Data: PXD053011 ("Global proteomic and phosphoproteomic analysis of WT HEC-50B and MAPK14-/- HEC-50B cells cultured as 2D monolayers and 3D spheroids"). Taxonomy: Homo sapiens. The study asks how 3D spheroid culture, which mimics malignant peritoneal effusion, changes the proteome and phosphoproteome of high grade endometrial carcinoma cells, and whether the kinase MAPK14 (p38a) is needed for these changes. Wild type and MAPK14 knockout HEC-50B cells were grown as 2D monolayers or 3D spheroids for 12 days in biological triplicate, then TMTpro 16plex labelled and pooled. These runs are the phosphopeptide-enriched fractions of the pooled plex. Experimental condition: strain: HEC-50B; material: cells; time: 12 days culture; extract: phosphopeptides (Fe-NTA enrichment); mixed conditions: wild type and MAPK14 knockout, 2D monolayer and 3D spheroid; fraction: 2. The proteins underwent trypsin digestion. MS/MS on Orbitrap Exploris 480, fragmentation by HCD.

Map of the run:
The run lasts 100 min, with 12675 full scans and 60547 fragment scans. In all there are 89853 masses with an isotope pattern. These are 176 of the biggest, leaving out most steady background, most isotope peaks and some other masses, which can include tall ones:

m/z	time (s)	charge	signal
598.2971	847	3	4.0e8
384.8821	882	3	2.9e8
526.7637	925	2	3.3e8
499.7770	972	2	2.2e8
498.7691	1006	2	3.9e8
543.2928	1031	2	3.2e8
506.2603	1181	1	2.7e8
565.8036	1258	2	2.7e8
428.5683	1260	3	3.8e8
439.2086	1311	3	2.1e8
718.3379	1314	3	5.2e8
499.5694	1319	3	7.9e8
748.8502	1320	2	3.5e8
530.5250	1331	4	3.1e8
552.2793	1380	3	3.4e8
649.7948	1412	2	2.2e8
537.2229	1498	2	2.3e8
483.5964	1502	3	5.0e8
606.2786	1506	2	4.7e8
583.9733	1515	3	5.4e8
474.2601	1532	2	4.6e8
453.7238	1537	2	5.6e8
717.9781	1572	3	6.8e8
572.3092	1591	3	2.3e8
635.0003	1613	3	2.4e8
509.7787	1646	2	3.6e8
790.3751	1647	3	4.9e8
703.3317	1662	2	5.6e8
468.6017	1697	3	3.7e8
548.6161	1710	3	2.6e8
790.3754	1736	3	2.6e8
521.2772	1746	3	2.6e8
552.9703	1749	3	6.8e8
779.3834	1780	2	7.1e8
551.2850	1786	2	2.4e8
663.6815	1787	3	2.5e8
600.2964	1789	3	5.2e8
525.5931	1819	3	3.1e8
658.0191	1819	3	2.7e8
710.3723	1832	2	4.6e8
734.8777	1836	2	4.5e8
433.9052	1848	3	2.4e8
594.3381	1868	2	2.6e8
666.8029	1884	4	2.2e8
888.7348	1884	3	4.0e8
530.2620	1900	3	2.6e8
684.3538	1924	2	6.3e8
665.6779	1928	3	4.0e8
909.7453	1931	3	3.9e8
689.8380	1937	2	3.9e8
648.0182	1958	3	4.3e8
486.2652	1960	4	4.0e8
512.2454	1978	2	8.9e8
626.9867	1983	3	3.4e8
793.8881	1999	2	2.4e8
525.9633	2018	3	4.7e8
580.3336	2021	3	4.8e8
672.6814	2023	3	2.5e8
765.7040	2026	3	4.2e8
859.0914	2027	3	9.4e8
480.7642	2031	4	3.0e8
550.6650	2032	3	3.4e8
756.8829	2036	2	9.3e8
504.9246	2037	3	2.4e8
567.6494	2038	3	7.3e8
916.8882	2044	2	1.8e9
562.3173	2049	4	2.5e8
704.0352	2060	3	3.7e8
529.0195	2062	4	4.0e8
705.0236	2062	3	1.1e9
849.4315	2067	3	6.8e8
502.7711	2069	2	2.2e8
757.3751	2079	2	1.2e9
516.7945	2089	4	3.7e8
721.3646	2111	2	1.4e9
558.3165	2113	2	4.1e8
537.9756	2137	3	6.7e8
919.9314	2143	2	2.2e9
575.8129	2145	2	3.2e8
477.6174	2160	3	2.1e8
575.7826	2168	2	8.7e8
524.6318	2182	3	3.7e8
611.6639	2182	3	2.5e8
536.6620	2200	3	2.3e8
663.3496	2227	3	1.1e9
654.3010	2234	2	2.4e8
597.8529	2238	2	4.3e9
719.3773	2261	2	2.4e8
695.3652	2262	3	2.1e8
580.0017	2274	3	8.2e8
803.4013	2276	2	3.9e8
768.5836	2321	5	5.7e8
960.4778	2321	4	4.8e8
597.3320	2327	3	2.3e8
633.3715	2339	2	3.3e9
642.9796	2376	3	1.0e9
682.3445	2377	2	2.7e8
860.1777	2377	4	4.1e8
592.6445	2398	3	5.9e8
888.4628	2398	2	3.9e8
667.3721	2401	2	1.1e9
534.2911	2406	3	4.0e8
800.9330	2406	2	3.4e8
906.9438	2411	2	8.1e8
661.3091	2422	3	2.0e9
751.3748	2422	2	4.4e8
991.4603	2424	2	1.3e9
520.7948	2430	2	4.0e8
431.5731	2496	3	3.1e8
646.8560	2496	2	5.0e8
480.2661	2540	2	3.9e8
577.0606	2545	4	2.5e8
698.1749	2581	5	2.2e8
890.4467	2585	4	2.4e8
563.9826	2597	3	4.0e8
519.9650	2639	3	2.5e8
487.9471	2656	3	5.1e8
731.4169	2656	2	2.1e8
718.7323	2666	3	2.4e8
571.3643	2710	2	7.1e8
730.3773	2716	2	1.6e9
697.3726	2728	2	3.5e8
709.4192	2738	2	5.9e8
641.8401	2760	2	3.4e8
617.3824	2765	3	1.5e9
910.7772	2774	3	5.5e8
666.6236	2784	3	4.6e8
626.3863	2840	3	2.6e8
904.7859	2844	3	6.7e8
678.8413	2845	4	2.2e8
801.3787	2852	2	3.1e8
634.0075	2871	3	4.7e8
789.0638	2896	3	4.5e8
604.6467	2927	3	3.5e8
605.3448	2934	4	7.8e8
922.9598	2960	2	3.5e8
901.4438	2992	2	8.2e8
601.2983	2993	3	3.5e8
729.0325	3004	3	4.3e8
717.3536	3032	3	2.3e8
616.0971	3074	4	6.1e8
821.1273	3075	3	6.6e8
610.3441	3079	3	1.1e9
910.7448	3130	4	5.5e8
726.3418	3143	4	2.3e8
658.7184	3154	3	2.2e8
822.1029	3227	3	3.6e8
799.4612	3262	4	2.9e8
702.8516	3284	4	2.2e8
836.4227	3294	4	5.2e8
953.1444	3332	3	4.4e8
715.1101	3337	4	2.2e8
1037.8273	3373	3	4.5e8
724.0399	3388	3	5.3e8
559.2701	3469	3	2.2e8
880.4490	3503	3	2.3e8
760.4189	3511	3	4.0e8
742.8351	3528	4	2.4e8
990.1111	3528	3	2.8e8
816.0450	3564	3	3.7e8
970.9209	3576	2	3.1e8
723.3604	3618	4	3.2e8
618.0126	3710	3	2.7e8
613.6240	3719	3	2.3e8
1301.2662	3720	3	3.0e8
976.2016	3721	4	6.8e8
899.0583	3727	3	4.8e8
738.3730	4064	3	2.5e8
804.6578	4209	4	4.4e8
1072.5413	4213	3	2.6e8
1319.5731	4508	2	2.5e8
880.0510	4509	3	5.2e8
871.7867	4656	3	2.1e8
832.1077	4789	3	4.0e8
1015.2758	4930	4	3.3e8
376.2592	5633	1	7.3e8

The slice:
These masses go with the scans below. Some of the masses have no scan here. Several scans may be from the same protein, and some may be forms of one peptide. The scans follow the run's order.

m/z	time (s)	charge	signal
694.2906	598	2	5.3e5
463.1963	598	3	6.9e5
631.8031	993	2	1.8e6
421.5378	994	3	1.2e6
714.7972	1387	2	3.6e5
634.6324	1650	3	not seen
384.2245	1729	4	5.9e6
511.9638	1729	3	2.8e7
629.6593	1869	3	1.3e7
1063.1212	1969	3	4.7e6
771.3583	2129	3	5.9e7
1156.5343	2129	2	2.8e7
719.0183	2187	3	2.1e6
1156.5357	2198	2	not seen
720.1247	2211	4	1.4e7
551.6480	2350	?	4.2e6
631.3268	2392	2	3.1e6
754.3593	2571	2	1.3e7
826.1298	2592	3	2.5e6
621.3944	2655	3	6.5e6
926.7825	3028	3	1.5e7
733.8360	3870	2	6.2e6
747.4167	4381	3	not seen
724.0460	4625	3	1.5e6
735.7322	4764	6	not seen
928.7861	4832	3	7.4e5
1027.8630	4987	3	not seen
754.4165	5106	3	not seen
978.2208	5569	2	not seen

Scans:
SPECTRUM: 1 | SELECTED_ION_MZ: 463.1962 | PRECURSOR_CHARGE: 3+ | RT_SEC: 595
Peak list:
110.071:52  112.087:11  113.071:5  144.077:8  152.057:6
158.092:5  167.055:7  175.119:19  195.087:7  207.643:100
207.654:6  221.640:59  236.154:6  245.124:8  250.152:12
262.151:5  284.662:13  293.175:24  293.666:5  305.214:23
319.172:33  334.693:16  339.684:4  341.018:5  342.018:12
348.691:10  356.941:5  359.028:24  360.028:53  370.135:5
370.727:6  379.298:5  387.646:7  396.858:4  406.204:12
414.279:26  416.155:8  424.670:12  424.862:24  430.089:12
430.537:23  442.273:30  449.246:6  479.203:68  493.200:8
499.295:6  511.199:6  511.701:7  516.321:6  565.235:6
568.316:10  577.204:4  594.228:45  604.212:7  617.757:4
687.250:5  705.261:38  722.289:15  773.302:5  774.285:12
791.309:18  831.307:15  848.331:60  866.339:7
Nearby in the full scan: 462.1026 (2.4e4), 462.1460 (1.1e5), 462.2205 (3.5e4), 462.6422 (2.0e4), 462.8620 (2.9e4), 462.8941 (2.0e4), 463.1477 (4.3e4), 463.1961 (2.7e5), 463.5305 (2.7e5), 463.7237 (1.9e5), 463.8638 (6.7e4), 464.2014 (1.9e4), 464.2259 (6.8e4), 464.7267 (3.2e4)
Top hit: (+304.21)-HGS(+79.97)QDC(+57.02)GSR, 0.99
Source protein: LIM domain-containing protein 1 (LIMD1, Q9UGP4)
Fragment annotation: 479.203 = y4, 848.331 = y8-H3PO4, 221.640 = b1^2+, 110.071 = Imm-H, 594.228 = y5, 705.261 = y6-NH3, 319.172 = y3, 442.273 = b1, 414.279 = a1, 305.214 = cleaved tag, 430.537 = precursor-H3PO4^3+, 175.119 = y1, 791.309 = y7-H3PO4, 722.289 = y6, 284.662 = b3-H3PO4^2+, 406.204 = b5-H3PO4^2+, 424.670 = y8-H3PO4^2+, 250.152 = b2^2+, 112.087 = Imm-R-NH3, 348.691 = b4-H3PO4^2+, 568.316 = b3-H3PO4, 245.124 = y2-NH3, 499.295 = b2, 158.092 = y1-NH3, 262.151 = y2, 577.204 = y5-NH3

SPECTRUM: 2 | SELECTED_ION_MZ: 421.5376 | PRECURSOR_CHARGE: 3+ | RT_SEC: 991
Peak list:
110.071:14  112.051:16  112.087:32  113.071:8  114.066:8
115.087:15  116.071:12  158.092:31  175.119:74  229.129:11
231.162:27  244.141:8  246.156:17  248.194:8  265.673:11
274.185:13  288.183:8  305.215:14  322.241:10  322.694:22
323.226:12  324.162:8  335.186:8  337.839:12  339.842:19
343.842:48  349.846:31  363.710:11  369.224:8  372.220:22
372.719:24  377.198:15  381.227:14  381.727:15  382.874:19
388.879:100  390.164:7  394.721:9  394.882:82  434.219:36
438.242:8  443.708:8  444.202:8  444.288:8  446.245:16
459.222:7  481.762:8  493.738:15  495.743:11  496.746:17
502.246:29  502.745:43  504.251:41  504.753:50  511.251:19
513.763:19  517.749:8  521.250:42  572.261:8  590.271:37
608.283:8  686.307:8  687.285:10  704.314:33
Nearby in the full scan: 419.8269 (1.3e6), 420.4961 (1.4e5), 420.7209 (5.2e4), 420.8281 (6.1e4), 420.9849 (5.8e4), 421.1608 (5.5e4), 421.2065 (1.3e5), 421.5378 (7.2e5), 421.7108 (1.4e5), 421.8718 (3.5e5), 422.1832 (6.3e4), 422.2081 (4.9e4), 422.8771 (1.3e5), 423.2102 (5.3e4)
Top hit: (+304.21)-RNS(+79.97)SGMAR, 0.99
Source protein: Protein DEK (DEK, P35659)
Fragment annotation: 388.879 = precursor-H3PO4^3+, 175.119 = y1, 521.250 = y5, 590.271 = y6-H3PO4, 434.219 = y4, 704.314 = y7-H3PO4, 112.087 = Imm-R-NH3, 158.092 = y1-NH3, 231.162 = b1^2+, 322.694 = b3-H3PO4^2+, 246.156 = y2, 377.198 = y3, 305.215 = cleaved tag, 229.129 = y2-NH3, 394.721 = b5-H3PO4^2+, 443.708 = b5^2+, 288.183 = b2^2+

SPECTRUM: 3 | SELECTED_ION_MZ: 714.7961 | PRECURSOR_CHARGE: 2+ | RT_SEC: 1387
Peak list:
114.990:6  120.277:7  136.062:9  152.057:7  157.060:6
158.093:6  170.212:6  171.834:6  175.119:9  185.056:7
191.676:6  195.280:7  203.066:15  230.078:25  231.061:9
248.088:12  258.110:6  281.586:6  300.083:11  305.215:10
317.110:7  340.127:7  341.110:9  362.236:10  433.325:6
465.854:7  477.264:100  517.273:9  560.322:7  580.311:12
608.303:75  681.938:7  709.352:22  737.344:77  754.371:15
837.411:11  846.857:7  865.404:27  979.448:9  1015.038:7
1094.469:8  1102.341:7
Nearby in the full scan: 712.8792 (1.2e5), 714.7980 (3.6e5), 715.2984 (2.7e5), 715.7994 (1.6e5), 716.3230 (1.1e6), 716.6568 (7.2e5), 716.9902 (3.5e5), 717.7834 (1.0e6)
Top hit: (+304.21)-GDMEQNDSDN, 0.99
Source protein: Ras GTPase-activating protein-binding protein 2 (G3BP2, Q9UN86)
Fragment annotation: 477.264 = b2, 737.344 = b4, 608.303 = b3, 865.404 = b5, 230.078 = y2-H2O, 709.352 = a4, 203.066 = int(DS), 580.311 = a3, 248.088 = y2, 837.411 = a5, 362.236 = b1, 305.215 = cleaved tag, 231.061 = y2-NH3, 979.448 = b6, 1094.469 = b7, 317.110 = y3-H2O, 185.056 = int(DS-H2O), 258.110 = int(EQ)

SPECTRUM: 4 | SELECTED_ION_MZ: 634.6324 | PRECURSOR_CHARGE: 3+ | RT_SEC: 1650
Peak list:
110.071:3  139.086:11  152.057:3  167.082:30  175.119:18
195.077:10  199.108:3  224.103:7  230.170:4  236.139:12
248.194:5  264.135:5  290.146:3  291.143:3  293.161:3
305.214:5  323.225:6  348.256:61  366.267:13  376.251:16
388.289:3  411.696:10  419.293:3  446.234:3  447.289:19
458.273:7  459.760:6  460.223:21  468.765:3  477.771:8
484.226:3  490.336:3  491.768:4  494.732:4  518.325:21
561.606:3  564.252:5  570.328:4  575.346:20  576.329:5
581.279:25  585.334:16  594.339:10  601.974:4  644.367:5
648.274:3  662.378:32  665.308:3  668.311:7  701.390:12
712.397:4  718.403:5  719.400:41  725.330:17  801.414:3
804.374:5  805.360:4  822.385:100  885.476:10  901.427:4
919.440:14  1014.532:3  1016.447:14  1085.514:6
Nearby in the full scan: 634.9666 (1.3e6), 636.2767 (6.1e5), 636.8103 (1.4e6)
Top hit: (+304.21)-AAAGSGPS(+79.97)PPGSPGHDR, 0.99
Source protein: Phosphatidylinositol 4-kinase type 2-alpha (PI4K2A, Q9BTU6)
Fragment annotation: 822.385 = y8, 348.256 = a1, 719.400 = b6, 662.378 = b5, 581.279 = y5, 518.325 = b3, 460.223 = y9^2+, 575.346 = b4, 447.289 = b2, 175.119 = y1, 725.330 = y7, 376.251 = b1, 919.440 = y9, 701.390 = b6-H2O, 411.696 = y8^2+, 885.476 = b8-H3PO4, 668.311 = y6, 1085.514 = y11-H3PO4, 564.252 = y5-NH3, 804.374 = y8-H2O, 305.214 = cleaved tag, 644.367 = b5-H2O, 805.360 = y8-NH3, 601.974 = precursor-H3PO4^3+, 494.732 = y10-H3PO4^2+, 901.427 = y9-H2O, 291.143 = y5^2+, 290.146 = y2, 110.071 = Imm-H, 419.293 = a2, 484.226 = y4, 490.336 = a3

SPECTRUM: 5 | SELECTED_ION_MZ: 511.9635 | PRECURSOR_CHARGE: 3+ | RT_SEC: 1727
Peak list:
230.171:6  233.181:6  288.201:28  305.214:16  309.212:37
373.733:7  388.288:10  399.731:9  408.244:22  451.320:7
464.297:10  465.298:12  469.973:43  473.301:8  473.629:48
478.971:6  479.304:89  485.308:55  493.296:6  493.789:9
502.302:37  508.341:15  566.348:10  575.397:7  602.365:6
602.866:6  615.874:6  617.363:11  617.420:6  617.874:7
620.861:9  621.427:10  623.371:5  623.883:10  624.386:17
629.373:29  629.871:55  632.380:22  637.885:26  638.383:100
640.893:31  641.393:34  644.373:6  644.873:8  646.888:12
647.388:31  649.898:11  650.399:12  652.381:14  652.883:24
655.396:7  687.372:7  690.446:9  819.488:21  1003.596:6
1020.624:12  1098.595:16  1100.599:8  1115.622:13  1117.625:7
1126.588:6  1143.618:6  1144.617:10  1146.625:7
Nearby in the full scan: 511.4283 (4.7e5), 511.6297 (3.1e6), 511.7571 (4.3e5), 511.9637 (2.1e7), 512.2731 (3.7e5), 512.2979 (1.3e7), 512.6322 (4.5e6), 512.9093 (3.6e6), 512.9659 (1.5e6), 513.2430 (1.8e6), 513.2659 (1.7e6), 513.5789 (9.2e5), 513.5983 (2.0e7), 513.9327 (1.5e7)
Top hit: (+304.21)-RRES(+79.97)LGK(+304.21), 0.95
Source protein: GTP-binding protein RAD (RRAD, P55042)
Fragment annotation: 479.304 = precursor-H3PO4^3+, 309.212 = b2^2+, 408.244 = b4-H3PO4^2+, 819.488 = y5-H3PO4, 305.214 = cleaved tag, 508.341 = y2, 621.427 = y3, 690.446 = y4-H3PO4, 373.733 = b3^2+, 451.320 = y1, 493.296 = b6-H3PO4^2+, 617.420 = b2

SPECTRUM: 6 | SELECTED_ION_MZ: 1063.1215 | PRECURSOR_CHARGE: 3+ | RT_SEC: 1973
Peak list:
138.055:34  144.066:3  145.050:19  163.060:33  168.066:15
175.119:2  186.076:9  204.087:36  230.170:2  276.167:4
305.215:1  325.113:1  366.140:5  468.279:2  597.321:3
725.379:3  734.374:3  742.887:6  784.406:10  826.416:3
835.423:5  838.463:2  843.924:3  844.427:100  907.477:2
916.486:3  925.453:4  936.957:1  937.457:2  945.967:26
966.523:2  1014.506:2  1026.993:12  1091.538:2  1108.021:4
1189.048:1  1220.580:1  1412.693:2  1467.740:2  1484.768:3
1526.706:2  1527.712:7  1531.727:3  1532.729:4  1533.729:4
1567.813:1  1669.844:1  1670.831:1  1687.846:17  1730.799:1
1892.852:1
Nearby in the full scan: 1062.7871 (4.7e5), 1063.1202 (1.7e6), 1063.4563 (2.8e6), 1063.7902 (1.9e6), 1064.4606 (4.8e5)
Top hit: (+304.21)-YEQLQN(+1702.58)ETR, 0.90
Source protein: Lysosomal acid phosphatase (ACP2, P11117)
Fragment annotation: 844.427 = Y1^2+, 204.087 = HexNAc oxonium, 138.055 = HexNAc fragment oxonium, 945.967 = Y2^2+, 1687.846 = Y1, 168.066 = HexNAc-2H2O oxonium, 1026.993 = Y3^2+, 186.076 = HexNAc-H2O oxonium, 742.887 = Y0^2+, 366.140 = HexHexNAc oxonium, 1108.021 = Y4^2+, 276.167 = y2, 144.066 = HexNAc fragment oxonium, 597.321 = b2, 1484.768 = Y0, 725.379 = b3, 468.279 = b1, 838.463 = b4, 966.523 = b5, 175.119 = y1, 1189.048 = Y5^2+, 305.215 = cleaved tag

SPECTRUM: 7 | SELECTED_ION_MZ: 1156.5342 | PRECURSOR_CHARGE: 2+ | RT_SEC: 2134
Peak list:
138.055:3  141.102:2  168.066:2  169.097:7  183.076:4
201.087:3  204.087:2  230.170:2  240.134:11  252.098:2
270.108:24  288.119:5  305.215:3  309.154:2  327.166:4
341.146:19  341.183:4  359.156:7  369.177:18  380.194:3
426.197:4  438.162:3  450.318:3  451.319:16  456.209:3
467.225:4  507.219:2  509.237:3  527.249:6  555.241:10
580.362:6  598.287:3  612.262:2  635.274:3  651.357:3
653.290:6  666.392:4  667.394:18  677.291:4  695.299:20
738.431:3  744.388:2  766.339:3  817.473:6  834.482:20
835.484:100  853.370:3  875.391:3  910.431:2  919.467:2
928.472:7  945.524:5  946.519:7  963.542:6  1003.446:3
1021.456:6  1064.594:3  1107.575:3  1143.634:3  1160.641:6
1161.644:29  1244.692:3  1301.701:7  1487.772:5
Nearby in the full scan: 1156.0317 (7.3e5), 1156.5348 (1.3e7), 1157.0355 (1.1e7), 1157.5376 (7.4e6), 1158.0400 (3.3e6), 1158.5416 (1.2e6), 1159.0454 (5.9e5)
Top hit: (+42.01)-SASAPAAEGEGT(+79.97)PTQPASEK(+304.21), 0.99
Source protein: Protein DEK (DEK, P35659)
Fragment annotation: 835.484 = y5, 1161.644 = y8, 270.108 = b3-H2O, 341.146 = b4-H2O, 369.177 = int(PAAE), 667.394 = y3, 451.319 = y1, 240.134 = int(APA), 555.241 = int(PAAEGE), 1301.701 = y10-H3PO4, 928.472 = y16-H3PO4^2+, 946.519 = y6-NH3, 359.156 = b4, 169.097 = int(AP), 817.473 = y5-H2O, 963.542 = y6, 527.249 = b6, 580.362 = y2, 945.524 = y6-H2O, 1487.772 = y12-H3PO4, 288.119 = b3, 183.076 = b2-H2O, 426.197 = int(PAAEG), 327.166 = int(PTQ), 1244.692 = y9-H3PO4, 651.357 = y10-H3PO4^2+, 738.431 = y4, 1064.594 = y7, 1143.634 = y8-H2O, 509.237 = b6-H2O, 456.209 = b5, 766.339 = b9-H2O, 598.287 = b7, 305.215 = cleaved tag, 201.087 = b2, 309.154 = int(PTQ-H2O), 141.102 = int(AP-CO), 744.388 = y12-H3PO4^2+

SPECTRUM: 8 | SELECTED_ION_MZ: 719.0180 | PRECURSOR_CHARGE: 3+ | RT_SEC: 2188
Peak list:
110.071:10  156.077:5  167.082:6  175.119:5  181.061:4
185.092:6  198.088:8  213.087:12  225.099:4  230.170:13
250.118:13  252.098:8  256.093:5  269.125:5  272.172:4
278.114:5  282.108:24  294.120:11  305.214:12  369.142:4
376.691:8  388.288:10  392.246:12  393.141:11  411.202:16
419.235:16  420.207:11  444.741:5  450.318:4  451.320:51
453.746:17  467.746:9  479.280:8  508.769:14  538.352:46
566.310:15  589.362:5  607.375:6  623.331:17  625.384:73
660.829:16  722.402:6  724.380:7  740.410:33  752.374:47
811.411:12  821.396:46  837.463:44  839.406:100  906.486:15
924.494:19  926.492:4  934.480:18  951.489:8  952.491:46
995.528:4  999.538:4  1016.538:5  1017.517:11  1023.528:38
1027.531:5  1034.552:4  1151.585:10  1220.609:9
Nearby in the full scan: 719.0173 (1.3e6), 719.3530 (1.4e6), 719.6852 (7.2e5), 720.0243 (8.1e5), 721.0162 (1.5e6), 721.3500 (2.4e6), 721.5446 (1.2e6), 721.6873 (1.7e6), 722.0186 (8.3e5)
Top hit: (+304.21)-SSSGESLAQS(+79.97)PDSSK(+304.21), 0.99
Source protein: Serine-rich coiled-coil domain-containing protein 2 (CCSER2, Q9H7U1)
Fragment annotation: 839.406 = b6, 625.384 = y3, 451.320 = y1, 752.374 = b5, 538.352 = y2, 952.491 = b7, 821.396 = b6-H2O, 837.463 = y5, 1023.528 = b8, 740.410 = y4, 924.494 = a7, 934.480 = b7-H2O, 623.331 = b4, 453.746 = y6-H3PO4^2+, 419.235 = y5^2+, 566.310 = b3, 906.486 = y6-H3PO4, 213.087 = int(PD), 305.214 = cleaved tag, 811.411 = a6, 392.246 = b1, 1151.585 = b9, 1220.609 = b10-H3PO4, 479.280 = b2, 724.380 = a5, 185.092 = int(PD-CO), 607.375 = y3-H2O, 722.402 = y4-H2O, 1034.552 = y7-H3PO4, 995.528 = a8

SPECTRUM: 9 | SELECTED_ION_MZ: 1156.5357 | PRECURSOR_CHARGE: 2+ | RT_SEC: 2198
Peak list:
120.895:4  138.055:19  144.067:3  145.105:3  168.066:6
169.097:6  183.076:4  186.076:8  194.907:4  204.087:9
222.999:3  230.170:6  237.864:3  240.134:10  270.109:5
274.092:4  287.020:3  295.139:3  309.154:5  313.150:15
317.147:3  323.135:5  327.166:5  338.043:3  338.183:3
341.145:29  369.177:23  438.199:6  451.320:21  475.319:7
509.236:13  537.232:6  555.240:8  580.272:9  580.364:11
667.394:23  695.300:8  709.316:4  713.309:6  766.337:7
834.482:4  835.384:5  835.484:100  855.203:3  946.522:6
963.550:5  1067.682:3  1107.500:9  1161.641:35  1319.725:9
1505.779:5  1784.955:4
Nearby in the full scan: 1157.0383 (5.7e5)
The same precursor as scan 7. A modification may sit on another residue here, which would move the fragments between the two sites. The peaks in common include scan 7's y1, y2, y3, y5, y6 and y8.
Top hit: (+42.01)-SAS(+79.97)APAAEGEGTPTQPASEK(+304.21), 0.65; or (+42.01)-S(+79.97)ASAPAAEGEGTPTQPASEK(+304.21), 0.30
The peaks do not settle the modification site.
Source protein: Protein DEK (DEK, P35659)
Fragment annotation (best match): 835.484 = y5, 1161.641 = y8, 341.145 = b4-H3PO4, 667.394 = y3, 369.177 = int(PAAE), 451.320 = y1, 509.236 = b6-H3PO4, 580.364 = y2, 240.134 = int(APA), 580.272 = b7-H3PO4, 1319.725 = y10, 555.240 = int(PAAEGE), 766.337 = b9-H3PO4, 946.522 = y6-NH3, 438.199 = b5-H3PO4, 169.097 = int(AP), 1505.779 = y12, 327.166 = int(PTQ), 963.550 = y6, 270.109 = b3-H3PO4, 309.154 = int(PTQ-H2O), 709.316 = b8-H3PO4, 183.076 = b2-H2O

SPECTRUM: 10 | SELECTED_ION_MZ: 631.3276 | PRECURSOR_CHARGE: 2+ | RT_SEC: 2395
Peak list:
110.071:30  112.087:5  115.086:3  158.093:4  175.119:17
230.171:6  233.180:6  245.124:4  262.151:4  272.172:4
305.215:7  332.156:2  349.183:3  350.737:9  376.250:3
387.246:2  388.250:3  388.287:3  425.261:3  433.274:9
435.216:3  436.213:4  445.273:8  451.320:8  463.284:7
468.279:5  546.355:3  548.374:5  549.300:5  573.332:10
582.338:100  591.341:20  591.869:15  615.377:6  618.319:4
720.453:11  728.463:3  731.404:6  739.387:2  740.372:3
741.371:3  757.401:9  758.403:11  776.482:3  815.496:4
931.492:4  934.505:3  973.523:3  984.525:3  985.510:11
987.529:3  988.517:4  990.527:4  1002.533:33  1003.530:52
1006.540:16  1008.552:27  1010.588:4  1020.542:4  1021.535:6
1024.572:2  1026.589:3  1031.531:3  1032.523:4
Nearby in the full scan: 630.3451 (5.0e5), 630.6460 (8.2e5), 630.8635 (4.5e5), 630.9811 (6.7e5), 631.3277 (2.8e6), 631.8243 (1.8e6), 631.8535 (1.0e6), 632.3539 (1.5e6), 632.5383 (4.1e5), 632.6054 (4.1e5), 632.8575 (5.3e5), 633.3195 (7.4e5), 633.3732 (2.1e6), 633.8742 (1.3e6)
Top hit: (+304.21)-QLS(+79.97)LSSSR, 0.99
Source protein: LIM domain-containing protein 1 (LIMD1, Q9UGP4)
Fragment annotation: 582.338 = precursor-H3PO4^2+, 175.119 = y1, 433.274 = b1, 305.215 = cleaved tag, 731.404 = y7-H3PO4, 615.377 = b3-H3PO4, 112.087 = Imm-R-NH3, 549.300 = y5, 436.213 = y4, 618.319 = y6-H3PO4, 262.151 = y2, 815.496 = b5-H3PO4, 245.124 = y2-NH3, 158.093 = y1-NH3, 728.463 = b4-H3PO4, 546.355 = b2, 349.183 = y3, 332.156 = y3-NH3

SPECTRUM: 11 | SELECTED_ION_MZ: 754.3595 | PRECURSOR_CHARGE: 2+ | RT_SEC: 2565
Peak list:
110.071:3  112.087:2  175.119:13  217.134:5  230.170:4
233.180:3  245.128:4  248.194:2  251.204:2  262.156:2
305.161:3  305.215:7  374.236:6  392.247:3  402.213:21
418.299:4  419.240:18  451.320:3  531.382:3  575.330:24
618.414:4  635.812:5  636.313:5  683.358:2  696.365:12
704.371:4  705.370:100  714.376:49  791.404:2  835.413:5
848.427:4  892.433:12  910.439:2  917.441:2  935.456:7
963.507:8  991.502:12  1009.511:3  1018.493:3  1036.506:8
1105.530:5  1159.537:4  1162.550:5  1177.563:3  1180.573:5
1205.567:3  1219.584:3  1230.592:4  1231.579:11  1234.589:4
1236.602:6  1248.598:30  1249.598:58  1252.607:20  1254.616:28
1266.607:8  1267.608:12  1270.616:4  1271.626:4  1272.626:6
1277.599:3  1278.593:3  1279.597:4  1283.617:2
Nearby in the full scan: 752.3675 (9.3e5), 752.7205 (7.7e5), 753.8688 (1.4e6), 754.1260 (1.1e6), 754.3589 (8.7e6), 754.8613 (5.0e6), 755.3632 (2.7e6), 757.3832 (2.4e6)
Top hit: (+304.21)-S(+79.97)TSGSEGVPFR, 0.90; or (+304.21)-ST(+79.97)SGSEGVPFR, 0.10
The peaks do not settle the modification site.
Source protein: Ephrin type-A receptor 2 (EPHA2, P29317)
Fragment annotation (best match): 705.370 = precursor-H3PO4^2+, 575.330 = y5, 402.213 = y3-NH3, 419.240 = y3, 175.119 = y1, 892.433 = b7-H3PO4, 991.502 = b8-H3PO4, 1036.506 = y10, 935.456 = y9, 305.215 = cleaved tag, 835.413 = b6-H3PO4, 704.371 = y6, 848.427 = y8, 305.161 = y2-NH3, 1018.493 = y10-H2O, 112.087 = Imm-R-NH3, 917.441 = y9-H2O, 791.404 = y7

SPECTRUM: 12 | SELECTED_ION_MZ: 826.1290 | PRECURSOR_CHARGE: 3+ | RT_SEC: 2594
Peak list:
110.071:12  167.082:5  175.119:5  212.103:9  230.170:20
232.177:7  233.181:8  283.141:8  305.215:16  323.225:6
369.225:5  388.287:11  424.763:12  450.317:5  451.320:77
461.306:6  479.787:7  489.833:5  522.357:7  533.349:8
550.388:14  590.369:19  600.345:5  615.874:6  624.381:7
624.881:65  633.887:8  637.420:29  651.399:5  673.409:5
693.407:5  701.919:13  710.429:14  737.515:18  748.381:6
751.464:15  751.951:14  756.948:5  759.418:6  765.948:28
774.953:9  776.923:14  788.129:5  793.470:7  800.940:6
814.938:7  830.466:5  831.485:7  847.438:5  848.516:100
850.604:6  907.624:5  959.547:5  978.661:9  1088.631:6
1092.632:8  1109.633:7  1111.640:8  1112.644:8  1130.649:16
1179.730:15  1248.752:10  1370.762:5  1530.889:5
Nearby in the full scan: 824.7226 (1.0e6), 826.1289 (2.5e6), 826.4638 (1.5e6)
Top hit: (+304.21)-K(+304.21)LGASNS(+79.97)PGQPNSVK(+304.21), 0.99
Source protein: RNA-binding protein 25 (RBM25, P49756)
Fragment annotation: 848.516 = y5, 451.320 = y1, 624.881 = b7-H3PO4^2+, 637.420 = y3, 765.948 = b10-H3PO4^2+, 590.369 = b6^2+, 737.515 = b1, 305.215 = cleaved tag, 1130.649 = y8, 1179.730 = b6, 751.464 = y4, 550.388 = y2, 701.919 = b9-H3PO4^2+, 424.763 = y5^2+, 1248.752 = b7-H3PO4, 212.103 = int(PN), 978.661 = b4, 1112.644 = y8-H2O, 283.141 = int(PGQ), 533.349 = b5^2+, 793.470 = precursor-H3PO4^3+, 814.938 = b10^2+, 831.485 = y5-NH3, 479.787 = y6-H2O^2+, 850.604 = b2, 959.547 = y6-NH3, 907.624 = b3, 600.345 = y9-H3PO4^2+, 673.409 = b8-H3PO4^2+, 1530.889 = b10-H3PO4, 489.833 = b4^2+

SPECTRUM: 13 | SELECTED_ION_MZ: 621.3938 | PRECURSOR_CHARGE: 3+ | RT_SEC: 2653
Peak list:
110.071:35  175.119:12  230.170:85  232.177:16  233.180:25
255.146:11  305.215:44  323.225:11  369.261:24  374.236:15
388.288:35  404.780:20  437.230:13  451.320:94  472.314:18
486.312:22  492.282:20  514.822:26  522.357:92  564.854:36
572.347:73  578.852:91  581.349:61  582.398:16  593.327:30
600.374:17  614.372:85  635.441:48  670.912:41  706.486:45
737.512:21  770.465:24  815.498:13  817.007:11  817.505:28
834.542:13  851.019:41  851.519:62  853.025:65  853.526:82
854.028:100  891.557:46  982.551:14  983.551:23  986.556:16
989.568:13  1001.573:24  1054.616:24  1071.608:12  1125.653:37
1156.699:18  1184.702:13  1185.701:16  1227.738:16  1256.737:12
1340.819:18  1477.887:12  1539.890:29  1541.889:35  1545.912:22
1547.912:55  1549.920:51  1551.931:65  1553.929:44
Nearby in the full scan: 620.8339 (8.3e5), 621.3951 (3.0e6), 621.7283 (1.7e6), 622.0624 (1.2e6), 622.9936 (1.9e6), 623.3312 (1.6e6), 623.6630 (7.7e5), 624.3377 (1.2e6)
Top hit: (+304.21)-K(+304.21)AYGQALAK(+304.21), 0.99
Source protein: Transketolase (TKT, P29401)
Fragment annotation: 451.320 = y1, 522.357 = y2, 578.852 = b5^2+, 614.372 = b6^2+, 635.441 = y3, 891.557 = y6, 706.486 = y4, 305.215 = cleaved tag, 670.912 = b7^2+, 1125.653 = y8, 817.505 = y5-NH3, 514.822 = b4^2+, 369.261 = b1^2+, 1054.616 = y7, 486.312 = b3^2+, 737.512 = b1, 404.780 = b2^2+, 1156.699 = b5, 1340.819 = b7, 1227.738 = b6, 834.542 = y5

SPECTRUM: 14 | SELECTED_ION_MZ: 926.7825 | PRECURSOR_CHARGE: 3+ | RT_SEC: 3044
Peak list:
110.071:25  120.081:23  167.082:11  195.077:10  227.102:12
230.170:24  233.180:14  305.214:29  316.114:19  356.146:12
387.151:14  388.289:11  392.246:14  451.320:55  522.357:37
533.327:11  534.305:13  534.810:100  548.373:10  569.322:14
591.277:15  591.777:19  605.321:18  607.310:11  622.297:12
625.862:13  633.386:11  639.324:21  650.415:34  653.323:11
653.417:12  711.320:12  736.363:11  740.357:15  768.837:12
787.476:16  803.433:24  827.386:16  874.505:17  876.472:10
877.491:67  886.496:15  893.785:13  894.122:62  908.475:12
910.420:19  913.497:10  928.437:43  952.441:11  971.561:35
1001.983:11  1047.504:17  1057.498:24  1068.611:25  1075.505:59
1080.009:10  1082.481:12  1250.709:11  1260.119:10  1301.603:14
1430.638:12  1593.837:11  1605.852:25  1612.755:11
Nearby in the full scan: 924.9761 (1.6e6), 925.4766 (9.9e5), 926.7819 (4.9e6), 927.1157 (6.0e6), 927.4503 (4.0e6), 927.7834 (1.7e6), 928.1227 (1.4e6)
Top hit: no peptide assigned

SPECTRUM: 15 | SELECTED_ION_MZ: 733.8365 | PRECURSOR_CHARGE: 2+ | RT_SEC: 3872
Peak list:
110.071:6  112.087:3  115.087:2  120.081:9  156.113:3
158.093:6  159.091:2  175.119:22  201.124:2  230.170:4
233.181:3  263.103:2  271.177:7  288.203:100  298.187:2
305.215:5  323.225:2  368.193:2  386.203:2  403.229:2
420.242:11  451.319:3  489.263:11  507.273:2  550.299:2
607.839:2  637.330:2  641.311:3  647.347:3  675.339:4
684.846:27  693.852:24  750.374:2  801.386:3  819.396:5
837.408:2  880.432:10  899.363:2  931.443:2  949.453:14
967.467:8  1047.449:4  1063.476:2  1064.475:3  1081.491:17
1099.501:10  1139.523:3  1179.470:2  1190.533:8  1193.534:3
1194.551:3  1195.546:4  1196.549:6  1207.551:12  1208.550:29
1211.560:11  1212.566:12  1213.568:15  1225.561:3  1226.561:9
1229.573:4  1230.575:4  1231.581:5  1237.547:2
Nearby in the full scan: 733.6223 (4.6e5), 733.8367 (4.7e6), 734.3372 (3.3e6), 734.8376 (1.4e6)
Top hit: (+304.21)-DS(+79.97)WGSFDLR, 0.95; or (+304.21)-DSWGS(+79.97)FDLR, 0.05
The peaks do not settle the modification site.
Source protein: FMR1-interacting protein NUFIP2 (NUFIP2, Q7Z417)
Fragment annotation (best match): 288.203 = y2, 684.846 = precursor-H3PO4^2+, 175.119 = y1, 1081.491 = b7-H3PO4, 949.453 = y8-H3PO4, 420.242 = b1, 489.263 = b2-H3PO4, 880.432 = y7, 120.081 = Imm-F, 271.177 = y2-NH3, 158.093 = y1-NH3, 305.215 = cleaved tag, 819.396 = b5-H3PO4, 675.339 = b3-H3PO4, 112.087 = Imm-R-NH3, 637.330 = y5, 386.203 = y3-NH3, 159.091 = Imm-W, 1179.470 = b7, 899.363 = b5-H2O, 550.299 = y4, 403.229 = y3, 263.103 = int(FD)

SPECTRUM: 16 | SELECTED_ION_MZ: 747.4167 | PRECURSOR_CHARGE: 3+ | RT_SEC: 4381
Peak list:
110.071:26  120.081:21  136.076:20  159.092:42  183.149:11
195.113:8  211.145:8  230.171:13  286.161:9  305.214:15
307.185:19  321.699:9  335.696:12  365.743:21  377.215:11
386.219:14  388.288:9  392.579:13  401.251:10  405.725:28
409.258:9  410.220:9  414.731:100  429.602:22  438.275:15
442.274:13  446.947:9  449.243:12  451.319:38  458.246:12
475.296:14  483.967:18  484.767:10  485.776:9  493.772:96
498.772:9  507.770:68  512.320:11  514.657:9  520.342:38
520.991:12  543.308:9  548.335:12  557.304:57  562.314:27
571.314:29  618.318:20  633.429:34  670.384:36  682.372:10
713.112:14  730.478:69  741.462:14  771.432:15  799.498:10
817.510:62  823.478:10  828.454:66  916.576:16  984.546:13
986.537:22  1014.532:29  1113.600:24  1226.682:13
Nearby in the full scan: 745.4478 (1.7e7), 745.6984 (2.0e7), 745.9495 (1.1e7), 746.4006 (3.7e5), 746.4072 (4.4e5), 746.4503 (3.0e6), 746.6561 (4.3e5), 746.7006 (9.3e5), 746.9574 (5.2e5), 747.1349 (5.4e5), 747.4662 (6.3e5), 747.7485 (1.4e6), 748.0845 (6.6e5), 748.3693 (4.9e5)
Top hit: (+304.21)-HEVTGWVLVSPLS(+79.97)K(+304.21), 0.99
Source protein: Insulin-like growth factor-binding protein 7 (IGFBP7, Q16270)
Fragment annotation: 414.731 = b5^2+, 730.478 = y4-H3PO4, 507.770 = b6^2+, 828.454 = b5, 817.510 = y5-H3PO4, 557.304 = b7^2+, 159.092 = Imm-W, 451.319 = y1, 520.342 = y2-H3PO4, 670.384 = b3, 633.429 = y3-H3PO4, 1014.532 = b6, 571.314 = b2, 405.725 = b5-H2O^2+, 110.071 = Imm-H, 1113.600 = b7, 986.537 = a6, 365.743 = y4-H3PO4^2+, 618.318 = y2, 916.576 = y6-H3PO4, 305.214 = cleaved tag, 771.432 = b4, 386.219 = b4^2+, 1226.682 = b8, 442.274 = b1, 335.696 = b3^2+, 449.243 = y5-H2O^2+, 458.246 = y5^2+, 377.215 = b4-H2O^2+, 183.149 = int(PL-CO), 409.258 = y5-H3PO4^2+, 286.161 = b2^2+, 211.145 = int(PL)

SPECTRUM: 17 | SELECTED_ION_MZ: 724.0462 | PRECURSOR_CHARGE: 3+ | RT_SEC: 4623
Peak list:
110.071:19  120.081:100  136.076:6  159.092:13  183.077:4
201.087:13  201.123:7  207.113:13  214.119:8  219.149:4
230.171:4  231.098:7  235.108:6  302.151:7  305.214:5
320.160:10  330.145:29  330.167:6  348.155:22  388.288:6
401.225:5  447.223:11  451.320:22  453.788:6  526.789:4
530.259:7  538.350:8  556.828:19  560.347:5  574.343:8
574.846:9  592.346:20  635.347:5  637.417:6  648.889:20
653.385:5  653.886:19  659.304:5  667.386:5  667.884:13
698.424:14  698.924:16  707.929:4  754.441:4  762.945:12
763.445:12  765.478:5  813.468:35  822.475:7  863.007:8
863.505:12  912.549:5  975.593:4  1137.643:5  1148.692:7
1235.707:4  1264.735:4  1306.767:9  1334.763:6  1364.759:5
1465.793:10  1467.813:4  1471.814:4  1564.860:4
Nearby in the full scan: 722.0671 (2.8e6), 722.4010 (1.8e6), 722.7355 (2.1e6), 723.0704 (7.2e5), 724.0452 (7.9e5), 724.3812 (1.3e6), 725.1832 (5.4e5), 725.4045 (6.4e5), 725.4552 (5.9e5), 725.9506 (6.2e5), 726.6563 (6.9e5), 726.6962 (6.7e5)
Top hit: (+42.01)-ASFVTEVLAHS(+79.97)GRLEK(+304.21), 0.99
Source protein: Centromere/kinetochore protein zw10 homolog (ZW10, O43264)
Fragment annotation: 120.081 = Imm-F, 813.468 = y12-H3PO4^2+, 330.145 = b3-H2O, 348.155 = b3, 451.320 = y1, 648.889 = y9-H3PO4^2+, 592.346 = y8-H3PO4^2+, 556.828 = y7-H3PO4^2+, 110.071 = Imm-H, 698.924 = y10-H3PO4^2+ isotope, 698.424 = y10-H3PO4^2+, 207.113 = int(SF-CO), 201.087 = b2, 763.445 = y11-H3PO4^2+ isotope, 762.945 = y11-H3PO4^2+, 863.505 = y13-H3PO4^2+ isotope, 447.223 = b4, 320.160 = a3, 863.007 = y13-H3PO4^2+, 201.123 = int(VT), 231.098 = int(TE), 530.259 = b5-H2O, 330.167 = int(VTE), 453.788 = y5^2+, 235.108 = int(SF), 659.304 = b6-H2O, 305.214 = cleaved tag, 975.593 = y6-H3PO4, 183.077 = b2-H2O

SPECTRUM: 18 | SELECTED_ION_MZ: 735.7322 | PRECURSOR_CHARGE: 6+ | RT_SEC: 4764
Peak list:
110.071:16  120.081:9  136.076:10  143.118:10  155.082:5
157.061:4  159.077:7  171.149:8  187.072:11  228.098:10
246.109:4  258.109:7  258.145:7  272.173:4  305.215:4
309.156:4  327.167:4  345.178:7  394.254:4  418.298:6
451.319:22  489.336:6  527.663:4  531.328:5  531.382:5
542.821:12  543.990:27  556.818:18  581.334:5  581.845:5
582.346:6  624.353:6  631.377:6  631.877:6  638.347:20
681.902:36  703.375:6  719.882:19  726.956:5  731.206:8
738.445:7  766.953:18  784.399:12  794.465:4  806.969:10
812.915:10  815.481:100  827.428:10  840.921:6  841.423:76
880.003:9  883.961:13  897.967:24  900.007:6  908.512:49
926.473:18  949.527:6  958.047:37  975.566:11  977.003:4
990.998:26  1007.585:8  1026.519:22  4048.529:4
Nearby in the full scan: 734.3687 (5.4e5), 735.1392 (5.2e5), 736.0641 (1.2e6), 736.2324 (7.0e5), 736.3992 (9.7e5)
Top hit: (+304.21)-ILTVEDHYYEGGIGEAVSSAVVGEPGITVTHLAVNRVPR, 0.99
Source protein: Transketolase (TKT, P29401)
Fragment annotation: 815.481 = y15^2+, 841.423 = b12^2+, 908.512 = y17^2+, 958.047 = y18^2+, 681.902 = y12^2+, 543.990 = y15^3+, 990.998 = b15^2+, 897.967 = b13^2+, 1026.519 = b16^2+, 638.347 = b8^2+, 719.882 = b9^2+, 926.473 = b14^2+, 556.818 = b7^2+, 766.953 = y14^2+, 110.071 = Imm-H, 784.399 = b10^2+, 187.072 = int(EG), 975.566 = b6, 228.098 = int(SSA-H2O), 806.969 = y15-NH3^2+, 136.076 = Imm-Y, 812.915 = b11^2+, 880.003 = y16^2+, 1007.585 = y19^2+, 258.145 = int(AVS), 258.109 = int(GEA), 345.178 = int(AVSS), 738.445 = y13^2+, 159.077 = int(SA), 631.877 = y11^2+ isotope, 949.527 = y18-NH3^2+, 418.298 = b1, 900.007 = y17-NH3^2+, 624.353 = y5-NH3, 582.346 = y10^2+ isotope, 631.377 = y11^2+, 155.082 = int(PG), 581.845 = y10^2+, 531.382 = b2, 305.215 = cleaved tag, 246.109 = int(SSA), 794.465 = y7-NH3, 272.173 = y2

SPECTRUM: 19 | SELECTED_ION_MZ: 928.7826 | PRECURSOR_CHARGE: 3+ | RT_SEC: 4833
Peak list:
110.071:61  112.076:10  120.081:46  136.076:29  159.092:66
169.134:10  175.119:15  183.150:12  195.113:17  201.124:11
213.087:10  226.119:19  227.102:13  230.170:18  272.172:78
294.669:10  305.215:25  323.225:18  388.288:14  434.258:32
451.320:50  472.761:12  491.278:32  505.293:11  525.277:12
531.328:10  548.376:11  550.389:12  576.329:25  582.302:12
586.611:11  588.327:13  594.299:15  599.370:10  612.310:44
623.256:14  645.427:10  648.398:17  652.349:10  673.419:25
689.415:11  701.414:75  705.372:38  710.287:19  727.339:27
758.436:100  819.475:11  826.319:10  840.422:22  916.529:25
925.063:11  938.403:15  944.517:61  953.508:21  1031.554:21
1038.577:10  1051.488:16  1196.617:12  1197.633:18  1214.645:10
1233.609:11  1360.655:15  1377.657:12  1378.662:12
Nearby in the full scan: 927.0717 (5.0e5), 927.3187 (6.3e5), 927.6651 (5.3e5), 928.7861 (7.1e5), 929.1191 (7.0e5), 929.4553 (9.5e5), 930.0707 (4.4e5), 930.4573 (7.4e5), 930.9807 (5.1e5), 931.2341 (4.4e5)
Top hit: (+304.21)-EGPLGWSSDGSLGSVLLDSPSS(+79.97)PR, 0.90; or (+304.21)-EGPLGWSSDGSLGSVLLDSPS(+79.97)SPR, 0.10
The peaks do not settle the modification site.
Source protein: LIM domain-containing protein 1 (LIMD1, Q9UGP4)
Fragment annotation (best match): 758.436 = b5, 272.172 = y2, 701.414 = b4, 159.092 = Imm-W, 944.517 = b6, 612.310 = y6-H3PO4, 491.278 = b2, 434.258 = b1, 727.339 = y7-H3PO4, 305.215 = cleaved tag, 673.419 = a4, 840.422 = y8-H3PO4, 953.508 = y9-H3PO4, 1031.554 = b7, 710.287 = y6, 1051.488 = y9, 938.403 = y8, 175.119 = y1, 623.256 = y5, 588.327 = b3, 1196.617 = y12-H3PO4, 1378.662 = b11 isotope, 525.277 = y5-H3PO4, 1377.657 = b11, 201.124 = int(SL), 1233.609 = b9

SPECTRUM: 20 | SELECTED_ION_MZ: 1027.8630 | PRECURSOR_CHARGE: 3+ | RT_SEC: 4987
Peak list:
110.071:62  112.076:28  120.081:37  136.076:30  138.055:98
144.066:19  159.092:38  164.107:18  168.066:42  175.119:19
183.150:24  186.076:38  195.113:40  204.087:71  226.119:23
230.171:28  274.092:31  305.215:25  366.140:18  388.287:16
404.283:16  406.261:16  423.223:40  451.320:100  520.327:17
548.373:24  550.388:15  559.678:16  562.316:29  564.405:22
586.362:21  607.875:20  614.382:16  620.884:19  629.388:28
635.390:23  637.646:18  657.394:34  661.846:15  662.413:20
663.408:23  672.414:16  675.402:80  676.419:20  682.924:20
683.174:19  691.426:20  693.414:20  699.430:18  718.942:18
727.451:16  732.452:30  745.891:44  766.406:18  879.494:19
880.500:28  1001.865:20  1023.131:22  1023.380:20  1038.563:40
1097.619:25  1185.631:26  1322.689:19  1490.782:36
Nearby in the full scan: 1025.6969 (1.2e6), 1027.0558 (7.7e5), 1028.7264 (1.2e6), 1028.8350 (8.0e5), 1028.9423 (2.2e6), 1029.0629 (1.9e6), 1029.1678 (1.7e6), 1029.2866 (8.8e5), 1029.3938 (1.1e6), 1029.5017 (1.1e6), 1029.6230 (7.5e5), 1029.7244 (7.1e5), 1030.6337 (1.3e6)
Top hit: (+304.21)-TSS(+79.97)LPPLDWPLPAHFGQC(+57.02)ELK(+304.21), 0.70; or (+304.21)-TS(+79.97)SLPPLDWPLPAHFGQC(+57.02)ELK(+304.21), 0.25
The peaks do not settle the modification site.
Source protein: Nuclear factor of activated T-cells, cytoplasmic 3 (NFATC3, Q12968)
Fragment annotation (best match): 451.320 = y1, 675.402 = b4-H3PO4, 110.071 = Imm-H, 745.891 = y10^2+, 1038.563 = y6, 423.223 = int(PPLD), 159.092 = Imm-W, 120.081 = Imm-F, 1490.782 = y10, 562.316 = b3-H3PO4, 1185.631 = y7, 1097.619 = b8-H3PO4, 305.215 = cleaved tag, 564.405 = y2, 676.419 = y3-NH3, 1322.689 = y8, 406.261 = b1, 661.846 = y8^2+

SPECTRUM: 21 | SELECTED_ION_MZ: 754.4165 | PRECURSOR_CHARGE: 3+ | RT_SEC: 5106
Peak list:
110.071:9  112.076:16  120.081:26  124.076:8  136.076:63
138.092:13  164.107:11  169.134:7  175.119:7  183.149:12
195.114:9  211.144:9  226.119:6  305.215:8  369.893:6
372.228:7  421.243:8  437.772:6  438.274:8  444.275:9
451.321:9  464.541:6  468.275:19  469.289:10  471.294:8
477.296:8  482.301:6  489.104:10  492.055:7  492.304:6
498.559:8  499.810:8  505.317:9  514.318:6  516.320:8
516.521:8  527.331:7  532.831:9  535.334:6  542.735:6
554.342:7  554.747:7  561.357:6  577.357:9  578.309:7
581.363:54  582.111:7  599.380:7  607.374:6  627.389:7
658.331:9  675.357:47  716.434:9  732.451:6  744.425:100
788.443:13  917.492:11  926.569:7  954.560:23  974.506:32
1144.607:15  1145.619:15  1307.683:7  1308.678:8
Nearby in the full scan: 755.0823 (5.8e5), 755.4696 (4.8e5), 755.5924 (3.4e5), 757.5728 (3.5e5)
Top hit: (+304.21)-YLYPLYGLGELPQGFAR, 0.99
Source protein: Rab GDP dissociation inhibitor beta (GDI2, P50395) (or a close relative)
Fragment annotation: 744.425 = b3, 136.076 = Imm-Y, 581.363 = b2, 675.357 = y6, 974.506 = y9, 120.081 = Imm-F, 954.560 = b5, 468.275 = b1, 1145.619 = y11 isotope, 1144.607 = y11, 788.443 = y7, 183.149 = int(PL-CO), 917.492 = y8, 716.434 = a3, 211.144 = int(PL), 658.331 = y6-NH3, 305.215 = cleaved tag, 1308.678 = y12 isotope, 578.309 = y5, 175.119 = y1, 1307.683 = y12, 926.569 = a5, 226.119 = int(PQ)

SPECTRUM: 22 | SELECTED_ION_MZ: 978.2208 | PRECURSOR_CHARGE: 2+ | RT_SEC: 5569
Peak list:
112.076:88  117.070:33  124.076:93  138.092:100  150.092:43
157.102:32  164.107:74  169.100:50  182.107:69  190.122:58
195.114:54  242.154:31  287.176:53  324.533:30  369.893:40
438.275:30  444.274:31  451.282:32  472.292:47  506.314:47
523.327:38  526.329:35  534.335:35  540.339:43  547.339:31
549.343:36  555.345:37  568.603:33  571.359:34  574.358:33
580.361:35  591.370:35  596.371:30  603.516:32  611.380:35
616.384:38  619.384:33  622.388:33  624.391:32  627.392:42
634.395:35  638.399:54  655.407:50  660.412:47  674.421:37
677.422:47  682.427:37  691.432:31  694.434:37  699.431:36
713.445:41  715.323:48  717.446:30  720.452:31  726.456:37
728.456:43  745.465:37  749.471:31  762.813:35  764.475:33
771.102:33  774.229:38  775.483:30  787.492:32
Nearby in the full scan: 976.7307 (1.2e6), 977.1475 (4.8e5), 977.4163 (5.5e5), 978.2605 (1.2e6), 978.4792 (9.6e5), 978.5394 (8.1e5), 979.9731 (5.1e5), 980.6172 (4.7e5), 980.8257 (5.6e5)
Top hit: unknown

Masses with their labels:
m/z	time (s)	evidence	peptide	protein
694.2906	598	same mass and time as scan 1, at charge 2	(+304.21)-HGS(+79.97)QDC(+57.02)GSR	LIMD1
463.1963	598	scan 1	(+304.21)-HGS(+79.97)QDC(+57.02)GSR	LIMD1
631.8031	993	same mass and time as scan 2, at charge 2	(+304.21)-RNS(+79.97)SGMAR	DEK
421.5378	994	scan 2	(+304.21)-RNS(+79.97)SGMAR	DEK
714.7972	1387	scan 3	(+304.21)-GDMEQNDSDN	G3BP2
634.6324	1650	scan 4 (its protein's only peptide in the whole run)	(+304.21)-AAAGSGPS(+79.97)PPGSPGHDR	PI4K2A (rests on one peptide)
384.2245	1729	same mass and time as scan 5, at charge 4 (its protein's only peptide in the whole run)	(+304.21)-RRES(+79.97)LGK(+304.21)	RRAD (rests on one peptide)
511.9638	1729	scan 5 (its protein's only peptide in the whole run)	(+304.21)-RRES(+79.97)LGK(+304.21)	RRAD (rests on one peptide)
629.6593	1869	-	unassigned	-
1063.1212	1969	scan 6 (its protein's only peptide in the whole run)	(+304.21)-YEQLQN(+1702.58)ETR	ACP2 (rests on one peptide)
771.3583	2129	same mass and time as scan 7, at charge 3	(+42.01)-SASAPAAEGEGT(+79.97)PTQPASEK(+304.21)	DEK
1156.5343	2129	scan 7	(+42.01)-SASAPAAEGEGT(+79.97)PTQPASEK(+304.21)	DEK
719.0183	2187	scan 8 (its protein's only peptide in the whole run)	(+304.21)-SSSGESLAQS(+79.97)PDSSK(+304.21)	CCSER2 (rests on one peptide)
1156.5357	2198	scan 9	(+42.01)-SAS(+79.97)APAAEGEGTPTQPASEK(+304.21) (site uncertain)	DEK
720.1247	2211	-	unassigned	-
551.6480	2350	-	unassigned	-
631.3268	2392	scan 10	(+304.21)-QLS(+79.97)LSSSR	LIMD1
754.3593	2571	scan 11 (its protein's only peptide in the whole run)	(+304.21)-S(+79.97)TSGSEGVPFR (site uncertain)	EPHA2 (rests on one peptide)
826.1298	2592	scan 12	(+304.21)-K(+304.21)LGASNS(+79.97)PGQPNSVK(+304.21)	RBM25
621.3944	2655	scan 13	(+304.21)-K(+304.21)AYGQALAK(+304.21)	TKT
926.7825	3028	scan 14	unassigned	-
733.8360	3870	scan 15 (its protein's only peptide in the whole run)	(+304.21)-DS(+79.97)WGSFDLR (site uncertain)	NUFIP2 (rests on one peptide)
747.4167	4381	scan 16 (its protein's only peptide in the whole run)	(+304.21)-HEVTGWVLVSPLS(+79.97)K(+304.21)	IGFBP7 (rests on one peptide)
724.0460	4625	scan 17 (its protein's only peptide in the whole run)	(+42.01)-ASFVTEVLAHS(+79.97)GRLEK(+304.21)	ZW10 (rests on one peptide)
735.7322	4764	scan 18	(+304.21)-ILTVEDHYYEGGIGEAVSSAVVGEPGITVTHLAVNRVPR	TKT
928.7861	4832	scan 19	(+304.21)-EGPLGWSSDGSLGSVLLDSPSS(+79.97)PR (site uncertain)	LIMD1
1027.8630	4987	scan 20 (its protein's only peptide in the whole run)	(+304.21)-TSS(+79.97)LPPLDWPLPAHFGQC(+57.02)ELK(+304.21) (site uncertain)	NFATC3 (rests on one peptide)
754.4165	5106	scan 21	(+304.21)-YLYPLYGLGELPQGFAR	GDI2 (or a close relative)
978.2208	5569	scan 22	unassigned	-

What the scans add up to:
- Scans 1, 10 and 19: 3 peptides of LIM domain-containing protein 1 (LIMD1, Q9UGP4). These scans cover residues 143-151, 231-238 and 403-426 of its 676 residues.
- Scans 2, 7 and 9: 2 peptides of Protein DEK (DEK, P35659). These scans cover residues 2-21 and 208-215 of its 375 residues.
- Scans 13 and 18: 2 peptides of Transketolase (TKT, P29401). These scans cover residues 319-327 and 556-594 of its 623 residues.